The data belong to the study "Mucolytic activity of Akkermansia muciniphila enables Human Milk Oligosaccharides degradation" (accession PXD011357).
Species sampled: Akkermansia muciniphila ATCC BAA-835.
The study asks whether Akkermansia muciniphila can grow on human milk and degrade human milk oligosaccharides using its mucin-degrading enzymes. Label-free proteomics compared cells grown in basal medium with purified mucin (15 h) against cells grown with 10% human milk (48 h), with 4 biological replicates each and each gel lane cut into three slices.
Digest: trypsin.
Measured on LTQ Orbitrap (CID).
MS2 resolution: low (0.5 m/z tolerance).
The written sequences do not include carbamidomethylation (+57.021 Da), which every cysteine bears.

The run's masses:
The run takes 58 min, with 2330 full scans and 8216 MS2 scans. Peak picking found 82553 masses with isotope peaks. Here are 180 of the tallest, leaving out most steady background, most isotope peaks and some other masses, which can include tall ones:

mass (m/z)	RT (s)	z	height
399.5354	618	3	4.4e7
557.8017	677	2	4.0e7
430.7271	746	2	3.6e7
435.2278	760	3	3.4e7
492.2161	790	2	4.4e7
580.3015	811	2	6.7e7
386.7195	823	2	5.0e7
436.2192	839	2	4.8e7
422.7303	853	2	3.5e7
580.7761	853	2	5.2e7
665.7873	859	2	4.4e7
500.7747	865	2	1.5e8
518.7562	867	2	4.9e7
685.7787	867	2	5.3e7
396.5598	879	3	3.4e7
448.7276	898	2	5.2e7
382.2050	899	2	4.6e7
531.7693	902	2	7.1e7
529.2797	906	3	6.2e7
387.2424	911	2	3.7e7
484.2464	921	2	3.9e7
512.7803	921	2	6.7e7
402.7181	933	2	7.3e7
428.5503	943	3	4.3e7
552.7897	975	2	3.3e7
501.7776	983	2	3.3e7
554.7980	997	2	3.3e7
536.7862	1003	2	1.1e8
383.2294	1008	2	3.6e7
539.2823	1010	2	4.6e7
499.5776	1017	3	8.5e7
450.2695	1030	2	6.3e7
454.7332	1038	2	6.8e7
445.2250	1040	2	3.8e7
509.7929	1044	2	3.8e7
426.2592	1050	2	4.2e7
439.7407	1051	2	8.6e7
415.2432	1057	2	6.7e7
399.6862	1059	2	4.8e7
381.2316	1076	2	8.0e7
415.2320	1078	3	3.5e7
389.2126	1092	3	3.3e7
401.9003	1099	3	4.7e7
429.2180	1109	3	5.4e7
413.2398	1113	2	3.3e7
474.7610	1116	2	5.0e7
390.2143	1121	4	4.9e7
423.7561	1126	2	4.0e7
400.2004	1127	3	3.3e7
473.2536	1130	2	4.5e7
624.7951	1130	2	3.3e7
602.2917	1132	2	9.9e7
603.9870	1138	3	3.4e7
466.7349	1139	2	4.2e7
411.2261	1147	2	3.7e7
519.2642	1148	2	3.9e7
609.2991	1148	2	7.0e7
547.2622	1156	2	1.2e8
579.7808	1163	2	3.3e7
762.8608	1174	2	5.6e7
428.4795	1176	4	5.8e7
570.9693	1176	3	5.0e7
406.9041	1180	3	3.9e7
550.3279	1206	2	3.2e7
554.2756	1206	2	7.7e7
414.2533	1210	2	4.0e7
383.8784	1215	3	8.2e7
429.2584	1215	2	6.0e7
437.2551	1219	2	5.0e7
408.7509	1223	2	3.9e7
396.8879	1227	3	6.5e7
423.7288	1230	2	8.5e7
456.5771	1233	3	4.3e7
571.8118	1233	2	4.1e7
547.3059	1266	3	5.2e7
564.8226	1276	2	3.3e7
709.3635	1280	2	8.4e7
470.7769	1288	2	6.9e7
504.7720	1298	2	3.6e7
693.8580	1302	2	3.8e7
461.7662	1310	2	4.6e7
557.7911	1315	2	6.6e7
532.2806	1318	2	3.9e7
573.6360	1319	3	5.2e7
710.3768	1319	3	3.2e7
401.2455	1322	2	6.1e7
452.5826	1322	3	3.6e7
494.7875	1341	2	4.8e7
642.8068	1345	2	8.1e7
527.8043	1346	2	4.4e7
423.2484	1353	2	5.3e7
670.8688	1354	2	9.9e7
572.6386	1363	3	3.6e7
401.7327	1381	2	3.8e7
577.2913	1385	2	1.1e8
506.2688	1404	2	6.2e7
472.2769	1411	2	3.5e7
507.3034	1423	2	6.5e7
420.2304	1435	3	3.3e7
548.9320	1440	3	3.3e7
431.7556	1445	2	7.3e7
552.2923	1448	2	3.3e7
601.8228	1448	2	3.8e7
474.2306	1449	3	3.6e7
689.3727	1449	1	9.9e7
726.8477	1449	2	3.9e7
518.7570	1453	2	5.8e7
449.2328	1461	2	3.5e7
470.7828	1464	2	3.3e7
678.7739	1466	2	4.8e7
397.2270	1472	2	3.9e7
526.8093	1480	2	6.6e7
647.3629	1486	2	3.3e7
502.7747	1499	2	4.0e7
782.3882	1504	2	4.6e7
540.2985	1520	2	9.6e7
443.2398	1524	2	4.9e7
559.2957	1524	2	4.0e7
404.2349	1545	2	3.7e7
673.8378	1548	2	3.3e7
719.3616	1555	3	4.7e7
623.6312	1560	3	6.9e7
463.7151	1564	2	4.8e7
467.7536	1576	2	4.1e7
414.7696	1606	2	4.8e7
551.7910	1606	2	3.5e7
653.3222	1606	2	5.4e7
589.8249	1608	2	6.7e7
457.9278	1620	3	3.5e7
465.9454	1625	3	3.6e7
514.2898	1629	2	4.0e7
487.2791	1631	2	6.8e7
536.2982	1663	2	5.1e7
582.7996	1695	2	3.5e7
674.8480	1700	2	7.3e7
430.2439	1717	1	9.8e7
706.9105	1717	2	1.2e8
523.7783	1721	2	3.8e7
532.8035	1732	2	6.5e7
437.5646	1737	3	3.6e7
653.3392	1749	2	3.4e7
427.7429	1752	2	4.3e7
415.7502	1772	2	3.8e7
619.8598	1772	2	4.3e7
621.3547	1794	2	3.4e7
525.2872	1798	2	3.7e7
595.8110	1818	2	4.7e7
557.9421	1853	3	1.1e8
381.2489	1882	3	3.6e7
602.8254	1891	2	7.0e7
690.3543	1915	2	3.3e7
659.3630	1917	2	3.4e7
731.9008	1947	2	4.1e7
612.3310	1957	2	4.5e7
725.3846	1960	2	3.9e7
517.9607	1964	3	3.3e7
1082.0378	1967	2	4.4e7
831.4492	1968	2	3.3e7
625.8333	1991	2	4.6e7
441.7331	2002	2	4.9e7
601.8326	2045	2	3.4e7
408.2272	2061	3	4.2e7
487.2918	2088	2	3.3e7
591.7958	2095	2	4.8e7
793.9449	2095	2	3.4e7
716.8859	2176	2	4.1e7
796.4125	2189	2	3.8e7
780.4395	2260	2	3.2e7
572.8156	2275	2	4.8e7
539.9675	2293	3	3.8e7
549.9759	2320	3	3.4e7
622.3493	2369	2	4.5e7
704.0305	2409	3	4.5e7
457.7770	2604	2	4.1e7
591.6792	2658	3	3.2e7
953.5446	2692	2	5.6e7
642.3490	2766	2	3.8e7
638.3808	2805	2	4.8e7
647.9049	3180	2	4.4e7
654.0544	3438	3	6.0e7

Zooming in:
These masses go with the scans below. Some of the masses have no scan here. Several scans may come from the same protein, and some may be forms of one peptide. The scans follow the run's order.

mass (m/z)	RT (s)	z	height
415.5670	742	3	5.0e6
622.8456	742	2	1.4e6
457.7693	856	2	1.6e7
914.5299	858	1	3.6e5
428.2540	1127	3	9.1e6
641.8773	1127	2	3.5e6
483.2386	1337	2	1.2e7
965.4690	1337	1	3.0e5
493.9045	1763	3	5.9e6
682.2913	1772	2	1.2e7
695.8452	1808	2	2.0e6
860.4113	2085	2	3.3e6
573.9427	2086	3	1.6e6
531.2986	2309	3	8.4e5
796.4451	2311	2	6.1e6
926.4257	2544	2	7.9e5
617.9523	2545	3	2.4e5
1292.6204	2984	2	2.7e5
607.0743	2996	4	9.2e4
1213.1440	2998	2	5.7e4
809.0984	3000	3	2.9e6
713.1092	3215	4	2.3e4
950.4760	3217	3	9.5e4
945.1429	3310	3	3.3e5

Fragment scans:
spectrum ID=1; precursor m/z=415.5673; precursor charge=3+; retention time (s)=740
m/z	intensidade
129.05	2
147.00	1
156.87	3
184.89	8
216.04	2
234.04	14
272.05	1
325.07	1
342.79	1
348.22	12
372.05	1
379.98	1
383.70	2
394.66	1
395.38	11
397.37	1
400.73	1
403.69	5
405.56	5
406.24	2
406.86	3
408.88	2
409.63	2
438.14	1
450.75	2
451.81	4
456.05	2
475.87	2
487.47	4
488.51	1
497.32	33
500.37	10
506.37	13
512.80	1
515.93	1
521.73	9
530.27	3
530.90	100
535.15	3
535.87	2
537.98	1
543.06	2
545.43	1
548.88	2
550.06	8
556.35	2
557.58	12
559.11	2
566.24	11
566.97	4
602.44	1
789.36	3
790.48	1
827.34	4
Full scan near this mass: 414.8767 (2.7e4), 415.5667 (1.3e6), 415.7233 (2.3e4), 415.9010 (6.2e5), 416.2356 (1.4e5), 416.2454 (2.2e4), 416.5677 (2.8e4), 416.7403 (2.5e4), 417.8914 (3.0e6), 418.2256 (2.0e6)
Best hit: LASALPSQKDSK, near certain, 99%
Marked peaks: 530.90: y(10)^2, 497.32: b(10)-18^2, 234.04: y(2), 506.37: b(10)^2, 348.22: y(10)-18^3, 557.58: y(11)-18^2 or y(11)-17^2, 566.24: y(11)^2, 395.38: y(7)^2, 521.73: y(10)-18^2, 184.89: b(2), 550.06: b(11)^2, 451.81: y(8)^2, 487.47: y(9)^2, 789.36: y(7), 535.15: b(6)-18, 129.05: y(1)-18, 790.48: y(7) M+1

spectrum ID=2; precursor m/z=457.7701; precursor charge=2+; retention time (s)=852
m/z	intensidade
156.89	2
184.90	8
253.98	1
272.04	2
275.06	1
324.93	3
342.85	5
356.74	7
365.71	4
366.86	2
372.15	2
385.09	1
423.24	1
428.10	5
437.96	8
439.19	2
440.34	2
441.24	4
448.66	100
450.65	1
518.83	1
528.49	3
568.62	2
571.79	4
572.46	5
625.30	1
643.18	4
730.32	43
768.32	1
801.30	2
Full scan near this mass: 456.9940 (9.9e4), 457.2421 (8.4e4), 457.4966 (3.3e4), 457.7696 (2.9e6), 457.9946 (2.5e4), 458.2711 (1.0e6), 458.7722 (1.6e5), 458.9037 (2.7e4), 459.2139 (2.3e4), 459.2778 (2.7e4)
Best hit: LASALPSQK, near certain, 99%
Marked peaks: 448.66: precursor-18^2, 730.32: y(7), 184.90: b(2), 356.74: y(7)-18^2, 428.10: a(5), 441.24: y(4)-18, 643.18: y(6), 365.71: y(7)^2, 801.30: y(8), 768.32: b(8), 275.06: y(2)

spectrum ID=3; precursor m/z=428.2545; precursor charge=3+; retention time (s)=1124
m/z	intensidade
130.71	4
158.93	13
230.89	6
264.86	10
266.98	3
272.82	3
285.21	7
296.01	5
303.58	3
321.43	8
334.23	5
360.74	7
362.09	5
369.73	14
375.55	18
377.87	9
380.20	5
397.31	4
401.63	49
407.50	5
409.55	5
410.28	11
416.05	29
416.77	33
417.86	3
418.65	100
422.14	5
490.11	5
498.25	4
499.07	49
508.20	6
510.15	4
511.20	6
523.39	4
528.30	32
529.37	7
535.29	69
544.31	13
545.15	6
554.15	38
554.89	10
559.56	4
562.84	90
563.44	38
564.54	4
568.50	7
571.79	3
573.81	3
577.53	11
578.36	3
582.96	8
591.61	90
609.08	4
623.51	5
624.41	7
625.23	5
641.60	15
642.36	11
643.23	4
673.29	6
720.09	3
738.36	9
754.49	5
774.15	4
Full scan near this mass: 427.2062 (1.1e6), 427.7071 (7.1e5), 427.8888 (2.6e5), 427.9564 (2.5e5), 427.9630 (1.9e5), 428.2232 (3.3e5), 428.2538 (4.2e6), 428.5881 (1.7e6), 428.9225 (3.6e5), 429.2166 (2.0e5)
Best hit: TGQEIILPQRK, near certain, 99%
Marked peaks: 591.61: y(10)^2, 562.84: y(9)^2, 499.07: y(8)^2, 528.30: y(4), 416.05: b(4), 375.55: y(9)^3, 641.60: y(5), 158.93: b(2), 264.86: y(4)^2 or b(5)^2, 738.36: b(7)-17, 377.87: y(6)^2, 321.43: y(5)^2, 754.49: y(6)

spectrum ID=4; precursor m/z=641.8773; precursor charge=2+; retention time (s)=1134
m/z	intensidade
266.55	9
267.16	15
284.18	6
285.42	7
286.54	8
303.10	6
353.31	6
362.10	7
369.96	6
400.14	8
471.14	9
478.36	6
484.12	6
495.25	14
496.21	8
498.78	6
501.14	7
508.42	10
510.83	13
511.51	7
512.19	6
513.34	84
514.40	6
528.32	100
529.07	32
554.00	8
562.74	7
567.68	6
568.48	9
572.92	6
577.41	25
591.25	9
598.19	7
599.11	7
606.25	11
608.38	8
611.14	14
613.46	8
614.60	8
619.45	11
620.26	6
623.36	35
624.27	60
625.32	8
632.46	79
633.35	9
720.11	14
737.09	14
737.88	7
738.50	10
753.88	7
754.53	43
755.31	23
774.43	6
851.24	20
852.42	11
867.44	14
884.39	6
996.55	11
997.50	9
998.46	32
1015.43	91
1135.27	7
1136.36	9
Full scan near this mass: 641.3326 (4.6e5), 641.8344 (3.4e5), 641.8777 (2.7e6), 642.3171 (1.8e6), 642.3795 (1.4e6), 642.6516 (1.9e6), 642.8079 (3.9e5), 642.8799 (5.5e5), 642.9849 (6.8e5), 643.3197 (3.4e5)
The same neutral mass as scan 3, at another charge and at about the same time. The peaks in common include scan 3's y(4), y(6), y(8)^2, y(9)^2 and y(10)^2.
Best hit: TGQEIILPQRK, near certain, 99%
Marked peaks: 528.32: y(4), 632.46: precursor-18^2, 624.27: b(6)-18 or y(5)-17, 754.53: y(6), 529.07: b(5), 867.44: y(7), 996.55: y(8), 591.25: y(10)^2, 1136.36: b(10), 997.50: y(8) M+1, 554.00: y(9)-18^2, 562.74: y(9)^2, 501.14: a(5), 303.10: y(2), 498.78: y(8)^2, 512.19: b(5)-17

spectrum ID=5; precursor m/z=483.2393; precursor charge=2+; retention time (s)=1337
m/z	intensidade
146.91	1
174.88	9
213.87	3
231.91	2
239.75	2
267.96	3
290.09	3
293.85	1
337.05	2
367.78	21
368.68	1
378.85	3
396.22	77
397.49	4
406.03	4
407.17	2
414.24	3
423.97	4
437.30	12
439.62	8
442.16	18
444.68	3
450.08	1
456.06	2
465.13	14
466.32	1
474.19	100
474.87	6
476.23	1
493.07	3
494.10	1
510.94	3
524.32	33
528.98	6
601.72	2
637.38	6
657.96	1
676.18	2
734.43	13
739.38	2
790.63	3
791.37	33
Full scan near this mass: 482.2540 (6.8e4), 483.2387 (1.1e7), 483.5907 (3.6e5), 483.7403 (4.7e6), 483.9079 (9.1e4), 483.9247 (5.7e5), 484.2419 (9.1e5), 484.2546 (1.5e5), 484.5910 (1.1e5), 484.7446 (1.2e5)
Best hit: SSGPISFDR, near certain, 99%
Marked peaks: 474.19: precursor-18^2, 396.22: y(7)^2, 524.32: y(4), 791.37: y(7), 367.78: y(6)^2, 442.16: b(5), 734.43: y(6), 437.30: y(3), 174.88: b(2) or y(1), 439.62: y(8)^2, 637.38: y(5), 414.24: a(5), 290.09: y(2), 231.91: b(3)

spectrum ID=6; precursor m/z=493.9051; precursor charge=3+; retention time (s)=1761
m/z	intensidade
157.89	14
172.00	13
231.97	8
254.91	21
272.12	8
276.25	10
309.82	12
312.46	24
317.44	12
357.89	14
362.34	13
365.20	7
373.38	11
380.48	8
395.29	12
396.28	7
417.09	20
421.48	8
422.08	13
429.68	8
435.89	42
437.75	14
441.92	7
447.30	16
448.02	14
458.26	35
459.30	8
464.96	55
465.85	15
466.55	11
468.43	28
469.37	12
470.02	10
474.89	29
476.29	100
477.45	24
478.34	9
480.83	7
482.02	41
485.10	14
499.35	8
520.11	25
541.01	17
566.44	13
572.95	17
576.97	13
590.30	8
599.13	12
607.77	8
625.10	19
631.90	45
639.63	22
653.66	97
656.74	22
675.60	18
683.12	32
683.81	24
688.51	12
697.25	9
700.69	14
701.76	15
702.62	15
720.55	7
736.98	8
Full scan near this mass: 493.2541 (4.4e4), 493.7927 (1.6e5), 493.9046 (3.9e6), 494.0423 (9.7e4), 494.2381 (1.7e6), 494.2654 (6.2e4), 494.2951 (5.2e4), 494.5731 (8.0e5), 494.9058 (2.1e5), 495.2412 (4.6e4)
Best hit: SSGPISFDRGWDR, likely, 80%
Marked peaks: 476.29: y(3) or y(7)^2, 653.66: y(11)^2 or b(12)^2, 464.96: y(12)^3, 435.89: y(11)^3, 625.10: y(10)^2, 231.97: b(3), 272.12: y(2)-18

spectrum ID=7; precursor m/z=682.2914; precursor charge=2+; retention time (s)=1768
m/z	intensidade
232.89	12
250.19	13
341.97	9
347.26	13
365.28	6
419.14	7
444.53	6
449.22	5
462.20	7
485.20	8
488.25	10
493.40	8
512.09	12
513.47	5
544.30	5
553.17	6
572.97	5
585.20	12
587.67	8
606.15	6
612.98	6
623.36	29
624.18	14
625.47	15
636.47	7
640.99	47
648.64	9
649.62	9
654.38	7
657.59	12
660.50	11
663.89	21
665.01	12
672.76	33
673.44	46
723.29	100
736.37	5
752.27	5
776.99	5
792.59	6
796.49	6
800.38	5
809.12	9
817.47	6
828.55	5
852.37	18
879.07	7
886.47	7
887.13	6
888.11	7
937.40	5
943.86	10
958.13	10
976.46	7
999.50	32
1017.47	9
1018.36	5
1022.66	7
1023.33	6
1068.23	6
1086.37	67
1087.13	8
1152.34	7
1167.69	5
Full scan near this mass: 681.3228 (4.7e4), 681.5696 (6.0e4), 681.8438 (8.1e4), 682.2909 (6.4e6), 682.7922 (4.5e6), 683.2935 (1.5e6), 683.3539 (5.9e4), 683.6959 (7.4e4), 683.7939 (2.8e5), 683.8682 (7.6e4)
Best hit: NYSFEPSGFCR, near certain, 99%
Marked peaks: 723.29: y(6), 1086.37: y(9), 640.99: b(5), 673.44: precursor-18^2, 999.50: y(8), 623.36: b(5)-18, 852.37: y(7), 625.47: y(10)^2, 347.26: b(3)-18, 250.19: a(2), 512.09: b(4), 365.28: b(3)

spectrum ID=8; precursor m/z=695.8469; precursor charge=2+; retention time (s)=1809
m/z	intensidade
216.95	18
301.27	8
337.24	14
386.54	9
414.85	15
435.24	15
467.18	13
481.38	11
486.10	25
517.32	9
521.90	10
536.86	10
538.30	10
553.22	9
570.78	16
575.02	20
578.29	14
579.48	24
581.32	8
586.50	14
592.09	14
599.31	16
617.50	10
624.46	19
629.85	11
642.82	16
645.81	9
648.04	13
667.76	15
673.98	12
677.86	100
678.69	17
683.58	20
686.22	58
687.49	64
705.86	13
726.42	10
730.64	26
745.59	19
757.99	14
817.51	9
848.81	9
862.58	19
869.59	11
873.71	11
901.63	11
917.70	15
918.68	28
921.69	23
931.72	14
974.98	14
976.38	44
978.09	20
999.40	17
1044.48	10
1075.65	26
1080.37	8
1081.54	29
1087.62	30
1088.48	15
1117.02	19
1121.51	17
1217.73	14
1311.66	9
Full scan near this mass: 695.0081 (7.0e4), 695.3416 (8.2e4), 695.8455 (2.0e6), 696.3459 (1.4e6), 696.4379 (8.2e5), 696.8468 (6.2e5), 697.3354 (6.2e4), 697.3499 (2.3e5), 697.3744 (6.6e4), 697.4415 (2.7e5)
Best hit: LAMVCADLNVER, near certain, 98%
Marked peaks: 976.38: y(8), 1087.62: b(10), 1075.65: y(9), 745.59: y(6), 1088.48: b(10) M+1, 538.30: y(9)^2, 517.32: y(4)

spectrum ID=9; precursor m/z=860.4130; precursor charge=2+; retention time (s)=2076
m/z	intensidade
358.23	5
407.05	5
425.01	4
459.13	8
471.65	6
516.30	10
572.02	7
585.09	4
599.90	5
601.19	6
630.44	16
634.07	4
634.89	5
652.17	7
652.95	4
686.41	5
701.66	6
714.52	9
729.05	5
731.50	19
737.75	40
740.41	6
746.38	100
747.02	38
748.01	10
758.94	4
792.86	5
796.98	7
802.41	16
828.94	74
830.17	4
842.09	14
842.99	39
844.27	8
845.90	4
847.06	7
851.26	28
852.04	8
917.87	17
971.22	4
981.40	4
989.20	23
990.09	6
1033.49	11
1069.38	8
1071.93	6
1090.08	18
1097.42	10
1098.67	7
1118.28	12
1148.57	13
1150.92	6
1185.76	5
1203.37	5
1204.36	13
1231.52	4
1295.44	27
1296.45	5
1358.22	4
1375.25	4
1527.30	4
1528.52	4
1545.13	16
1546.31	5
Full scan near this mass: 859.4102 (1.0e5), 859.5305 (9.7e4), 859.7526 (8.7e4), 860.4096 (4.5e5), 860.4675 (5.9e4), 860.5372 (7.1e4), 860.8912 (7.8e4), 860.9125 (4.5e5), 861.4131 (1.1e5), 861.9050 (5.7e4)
Best hit: DLPVFDCAATNGNGIR, near certain, 99%
Marked peaks: 746.38: y(14)^2, 851.26: precursor-18^2, 1295.44: y(12), 989.20: b(9), 731.50: y(7), 630.44: y(6), 802.41: y(8), 1204.36: b(11), 1148.57: y(11), 1033.49: y(10), 516.30: y(5), 459.13: y(4), 990.09: b(9) M+1, 1296.45: y(12) M+1, 1528.52: b(15)-17

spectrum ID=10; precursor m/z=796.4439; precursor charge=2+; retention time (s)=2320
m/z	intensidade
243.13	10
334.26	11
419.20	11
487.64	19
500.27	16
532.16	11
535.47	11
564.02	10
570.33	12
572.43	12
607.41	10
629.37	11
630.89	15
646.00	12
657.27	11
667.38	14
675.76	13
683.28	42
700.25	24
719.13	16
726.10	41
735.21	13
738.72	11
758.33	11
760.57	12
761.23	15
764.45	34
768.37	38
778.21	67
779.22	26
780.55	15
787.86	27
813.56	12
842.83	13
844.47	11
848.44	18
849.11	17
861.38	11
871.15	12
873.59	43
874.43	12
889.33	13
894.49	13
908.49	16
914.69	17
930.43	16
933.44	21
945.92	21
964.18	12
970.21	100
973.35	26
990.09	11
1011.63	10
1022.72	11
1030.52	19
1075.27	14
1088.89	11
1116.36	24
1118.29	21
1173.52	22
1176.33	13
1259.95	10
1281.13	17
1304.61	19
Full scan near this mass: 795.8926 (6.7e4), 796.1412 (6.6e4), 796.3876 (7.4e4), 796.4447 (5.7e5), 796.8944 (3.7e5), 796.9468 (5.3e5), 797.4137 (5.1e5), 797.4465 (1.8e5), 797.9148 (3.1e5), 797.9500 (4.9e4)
Best hit: IFASGSGVGINLSTLR, very likely, 90%
Marked peaks: 873.59: y(8), 1116.36: b(12) or y(11), 1173.52: y(12), 1304.61: b(14), 719.13: b(8), 630.89: y(13)^2, 889.33: b(10), 874.43: y(8) M+1, 758.33: b(9)-18, 419.20: b(4), 243.13: b(2)-18

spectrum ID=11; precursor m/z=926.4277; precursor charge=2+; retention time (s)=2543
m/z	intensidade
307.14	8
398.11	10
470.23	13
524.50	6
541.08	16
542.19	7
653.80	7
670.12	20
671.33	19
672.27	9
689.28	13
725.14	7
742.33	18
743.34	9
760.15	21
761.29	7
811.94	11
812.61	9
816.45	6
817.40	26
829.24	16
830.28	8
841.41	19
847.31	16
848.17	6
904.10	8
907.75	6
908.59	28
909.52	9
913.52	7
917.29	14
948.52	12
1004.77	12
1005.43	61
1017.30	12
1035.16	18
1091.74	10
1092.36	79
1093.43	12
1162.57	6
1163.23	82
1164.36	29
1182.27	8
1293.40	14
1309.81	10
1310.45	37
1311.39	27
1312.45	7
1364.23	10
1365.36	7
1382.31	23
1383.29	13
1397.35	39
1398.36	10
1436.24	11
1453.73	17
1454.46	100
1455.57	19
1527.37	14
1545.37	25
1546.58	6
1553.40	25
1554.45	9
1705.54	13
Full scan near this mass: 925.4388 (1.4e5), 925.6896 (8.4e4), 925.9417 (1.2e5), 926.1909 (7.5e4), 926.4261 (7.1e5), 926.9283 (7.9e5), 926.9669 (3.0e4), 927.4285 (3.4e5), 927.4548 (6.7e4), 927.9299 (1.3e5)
Best hit: LGQVGSFASGMFEAYCK, near certain, 99%
Marked peaks: 1454.46: y(13), 1163.23: y(10), 1092.36: y(9), 1005.43: y(8), 1397.35: y(12), 1310.45: y(11), 817.40: y(6), 1553.40: y(14), 1545.37: b(15), 1382.31: b(14), 760.15: b(8), 670.12: y(5), 1455.57: y(13) M+1, 841.41: y(15)^2, 1035.16: b(11), 742.33: b(8)-18, 847.31: b(9), 829.24: b(9)-18, 541.08: y(4), 1293.40: b(13)-18 or y(11)-17, 917.29: precursor-18^2, 1527.37: b(15)-18, 470.23: y(3), 689.28: b(7), 1705.54: b(16), 1383.29: b(14) M+1, 1093.43: y(9) M+1, 1017.30: b(11)-18, 1398.36: y(12) M+1, 398.11: b(4), 743.34: b(8)-18 M+1, 1554.45: y(14) M+1, 1182.27: b(12), 904.10: b(10), 307.14: y(2), 761.29: b(8) M+1, 848.17: b(9) M+1

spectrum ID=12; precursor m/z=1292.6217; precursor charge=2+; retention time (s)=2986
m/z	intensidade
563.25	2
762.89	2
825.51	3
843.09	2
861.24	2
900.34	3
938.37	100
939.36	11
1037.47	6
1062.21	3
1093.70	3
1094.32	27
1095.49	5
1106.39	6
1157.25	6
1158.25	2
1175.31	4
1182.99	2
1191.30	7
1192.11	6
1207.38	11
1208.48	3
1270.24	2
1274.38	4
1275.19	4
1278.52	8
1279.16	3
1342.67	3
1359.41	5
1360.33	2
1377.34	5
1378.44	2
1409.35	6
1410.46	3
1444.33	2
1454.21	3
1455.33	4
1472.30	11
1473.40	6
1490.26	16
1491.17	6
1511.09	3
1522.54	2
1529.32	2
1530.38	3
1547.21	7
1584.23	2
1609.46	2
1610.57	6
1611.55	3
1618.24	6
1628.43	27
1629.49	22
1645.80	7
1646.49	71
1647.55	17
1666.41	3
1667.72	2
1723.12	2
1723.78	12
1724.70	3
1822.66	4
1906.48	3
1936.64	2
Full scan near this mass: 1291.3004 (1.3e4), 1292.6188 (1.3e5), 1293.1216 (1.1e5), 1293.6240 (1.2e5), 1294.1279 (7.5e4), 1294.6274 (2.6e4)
Best hit: TTGIGFANVGGSLMALGVPYDSDEGR, near certain, 99%
Marked peaks: 938.37: y(8), 1646.49: b(18), 1094.32: y(10), 1647.55: b(18) M+1, 1723.78: y(17), 1207.38: y(11), 939.36: y(8) M+1, 1278.52: y(12), 1037.47: y(9), 1106.39: y(22)^2, 1409.35: y(13), 1095.49: y(10) M+1, 1175.31: b(13), 1822.66: y(18), 900.34: b(10)-18, 1724.70: y(17) M+1, 1208.48: y(11) M+1, 1410.46: y(13) M+1, 1522.54: y(14), 563.25: y(5), 1936.64: y(19)

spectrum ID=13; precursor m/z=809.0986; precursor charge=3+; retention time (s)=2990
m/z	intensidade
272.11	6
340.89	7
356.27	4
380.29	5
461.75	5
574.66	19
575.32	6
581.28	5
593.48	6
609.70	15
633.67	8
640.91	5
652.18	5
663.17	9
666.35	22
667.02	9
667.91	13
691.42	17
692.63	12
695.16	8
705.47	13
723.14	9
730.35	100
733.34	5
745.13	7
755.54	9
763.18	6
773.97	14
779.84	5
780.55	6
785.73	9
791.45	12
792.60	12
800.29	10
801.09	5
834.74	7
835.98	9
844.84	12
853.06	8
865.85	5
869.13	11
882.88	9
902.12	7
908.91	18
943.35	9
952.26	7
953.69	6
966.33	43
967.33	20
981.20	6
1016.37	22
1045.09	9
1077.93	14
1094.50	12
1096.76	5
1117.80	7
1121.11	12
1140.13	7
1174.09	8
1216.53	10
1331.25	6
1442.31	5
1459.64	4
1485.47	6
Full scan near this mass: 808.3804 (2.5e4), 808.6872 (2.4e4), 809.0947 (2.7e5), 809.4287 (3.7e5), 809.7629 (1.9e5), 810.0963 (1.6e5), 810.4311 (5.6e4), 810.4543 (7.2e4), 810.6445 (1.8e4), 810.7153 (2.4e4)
Best hit: AISPAGHVLMLGALQPFISGACSK, near certain, 99%
Marked peaks: 730.35: b(15)^2, 966.33: y(9), 1016.37: b(21)^2, 666.35: b(14)^2, 967.33: y(9) M+1, 574.66: b(12)^2, 908.91: b(18)^2, 609.70: b(13)^2, 1077.93: y(21)^2, 1121.11: y(22)^2, 1094.50: y(10), 869.13: y(8), 785.73: y(23)^3, 1140.13: b(23)^2, 272.11: b(3), 981.20: b(20)^2, 1096.76: b(22)^2, 733.34: b(8), 1459.64: b(15)

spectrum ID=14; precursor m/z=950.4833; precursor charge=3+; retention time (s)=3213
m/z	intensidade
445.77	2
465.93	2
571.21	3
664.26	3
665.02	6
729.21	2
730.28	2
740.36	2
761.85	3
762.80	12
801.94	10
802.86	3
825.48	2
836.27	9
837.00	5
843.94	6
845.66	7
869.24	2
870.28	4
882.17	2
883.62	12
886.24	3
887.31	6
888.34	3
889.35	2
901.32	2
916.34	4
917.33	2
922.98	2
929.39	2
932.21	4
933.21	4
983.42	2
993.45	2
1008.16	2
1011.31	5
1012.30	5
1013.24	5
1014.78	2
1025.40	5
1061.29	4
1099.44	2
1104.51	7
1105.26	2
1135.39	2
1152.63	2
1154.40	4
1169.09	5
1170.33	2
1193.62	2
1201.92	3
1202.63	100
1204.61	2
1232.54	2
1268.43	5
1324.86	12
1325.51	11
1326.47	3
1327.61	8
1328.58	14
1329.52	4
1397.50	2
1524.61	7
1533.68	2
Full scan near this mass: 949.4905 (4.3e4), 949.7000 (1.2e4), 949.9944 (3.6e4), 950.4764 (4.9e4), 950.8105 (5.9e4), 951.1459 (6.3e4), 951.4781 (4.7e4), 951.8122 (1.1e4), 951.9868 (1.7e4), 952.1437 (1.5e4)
Best hit: TVNMPVSASVQDIYDSLIM(+15.99)SHELGVK, very likely, 90%
Marked peaks: 1202.63: y(22)^2, 1325.51: y(24)^2, 801.94: b(15)-18^2 or y(14)-18^2, 1327.61: y(12)-17, 1104.51: y(20)^2, 887.31: b(9), 1268.43: y(23)^2, 1061.29: y(19)^2, 916.34: y(8), 888.34: b(9) M+1, 917.33: y(8) M+1, 729.21: b(7)

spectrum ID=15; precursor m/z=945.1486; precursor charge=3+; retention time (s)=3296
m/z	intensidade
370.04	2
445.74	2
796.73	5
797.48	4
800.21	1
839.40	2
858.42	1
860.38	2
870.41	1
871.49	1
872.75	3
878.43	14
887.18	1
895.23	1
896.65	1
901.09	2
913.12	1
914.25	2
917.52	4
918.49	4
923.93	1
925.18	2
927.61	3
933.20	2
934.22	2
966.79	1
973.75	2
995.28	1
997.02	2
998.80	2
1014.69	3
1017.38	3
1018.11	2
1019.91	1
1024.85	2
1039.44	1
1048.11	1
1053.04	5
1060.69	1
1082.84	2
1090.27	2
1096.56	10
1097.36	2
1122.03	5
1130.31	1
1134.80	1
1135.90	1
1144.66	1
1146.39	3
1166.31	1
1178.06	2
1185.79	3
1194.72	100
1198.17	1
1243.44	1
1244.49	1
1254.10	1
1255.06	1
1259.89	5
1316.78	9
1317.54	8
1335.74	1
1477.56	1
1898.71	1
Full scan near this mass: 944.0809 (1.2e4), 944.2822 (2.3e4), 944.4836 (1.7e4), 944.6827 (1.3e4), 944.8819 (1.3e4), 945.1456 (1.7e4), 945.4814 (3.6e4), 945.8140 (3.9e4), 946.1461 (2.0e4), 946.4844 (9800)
Best hit: TVNMPVSASVQDIYDSLIMSHELGVK, toss-up, 60%; else TVNMPVSATVQEVYDSLIMSHDLGVK, long shot, 30%
The fragments do not clearly separate these candidates.
Marked peaks for the leading candidate: 1194.72: y(22)^2, 878.43: y(24)^3, 1096.56: y(20)^2 or b(11)-18, 1316.78: y(24)^2, 1053.04: y(19)^2, 796.73: y(22)^3, 1017.38: y(18)^2, 1146.39: y(21)^2, 1185.79: y(22)-18^2, 860.38: y(15)^2

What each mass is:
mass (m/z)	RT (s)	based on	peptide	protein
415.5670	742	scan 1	LASALPSQKDSK	Vitamin B12-dependent ribonucleotide reductase (B2UNR7)
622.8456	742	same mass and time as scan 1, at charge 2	LASALPSQKDSK	Vitamin B12-dependent ribonucleotide reductase (B2UNR7)
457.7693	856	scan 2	LASALPSQK	Vitamin B12-dependent ribonucleotide reductase (B2UNR7)
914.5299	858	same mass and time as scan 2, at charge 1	LASALPSQK	Vitamin B12-dependent ribonucleotide reductase (B2UNR7)
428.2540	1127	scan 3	TGQEIILPQRK	Vitamin B12-dependent ribonucleotide reductase (B2UNR7)
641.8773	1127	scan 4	TGQEIILPQRK	Vitamin B12-dependent ribonucleotide reductase (B2UNR7)
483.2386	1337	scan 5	SSGPISFDR	Vitamin B12-dependent ribonucleotide reductase (B2UNR7)
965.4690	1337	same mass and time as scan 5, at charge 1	SSGPISFDR	Vitamin B12-dependent ribonucleotide reductase (B2UNR7)
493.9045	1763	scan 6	SSGPISFDRGWDR (uncertain)	Vitamin B12-dependent ribonucleotide reductase (B2UNR7), if the peptide is right
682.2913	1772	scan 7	NYSFEPSGFCR	Vitamin B12-dependent ribonucleotide reductase (B2UNR7)
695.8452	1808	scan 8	LAMVCADLNVER	Vitamin B12-dependent ribonucleotide reductase (B2UNR7)
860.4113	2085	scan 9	DLPVFDCAATNGNGIR	Vitamin B12-dependent ribonucleotide reductase (B2UNR7)
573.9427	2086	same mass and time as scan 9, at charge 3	DLPVFDCAATNGNGIR	Vitamin B12-dependent ribonucleotide reductase (B2UNR7)
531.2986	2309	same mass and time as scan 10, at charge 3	IFASGSGVGINLSTLR	Vitamin B12-dependent ribonucleotide reductase (B2UNR7)
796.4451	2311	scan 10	IFASGSGVGINLSTLR	Vitamin B12-dependent ribonucleotide reductase (B2UNR7)
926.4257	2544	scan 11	LGQVGSFASGMFEAYCK	Vitamin B12-dependent ribonucleotide reductase (B2UNR7)
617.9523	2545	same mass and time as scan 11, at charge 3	LGQVGSFASGMFEAYCK	Vitamin B12-dependent ribonucleotide reductase (B2UNR7)
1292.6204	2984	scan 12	TTGIGFANVGGSLMALGVPYDSDEGR	Vitamin B12-dependent ribonucleotide reductase (B2UNR7)
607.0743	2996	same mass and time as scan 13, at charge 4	AISPAGHVLMLGALQPFISGACSK	Vitamin B12-dependent ribonucleotide reductase (B2UNR7)
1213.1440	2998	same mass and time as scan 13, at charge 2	AISPAGHVLMLGALQPFISGACSK	Vitamin B12-dependent ribonucleotide reductase (B2UNR7)
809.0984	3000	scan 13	AISPAGHVLMLGALQPFISGACSK	Vitamin B12-dependent ribonucleotide reductase (B2UNR7)
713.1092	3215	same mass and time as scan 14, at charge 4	TVNMPVSASVQDIYDSLIM(+15.99)SHELGVK	Vitamin B12-dependent ribonucleotide reductase (B2UNR7)
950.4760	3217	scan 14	TVNMPVSASVQDIYDSLIM(+15.99)SHELGVK	Vitamin B12-dependent ribonucleotide reductase (B2UNR7)
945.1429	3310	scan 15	TVNMPVSASVQDIYDSLIMSHELGVK (uncertain)	Vitamin B12-dependent ribonucleotide reductase (B2UNR7), if the peptide is right

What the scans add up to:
- Scans 1, 2, 3, 4, 5, 7, 8, 9, 10, 11, 12, 13 and 14: 12 peptides of Vitamin B12-dependent ribonucleotide reductase (Amuc_1970, B2UNR7). These scans cover residues 14-24, 230-245, 257-265, 497-508, 525-550, 601-612, 846-911, 1006-1022 and 1043-1053 of its 1180 residues. Scans 6 and 15 may belong here too.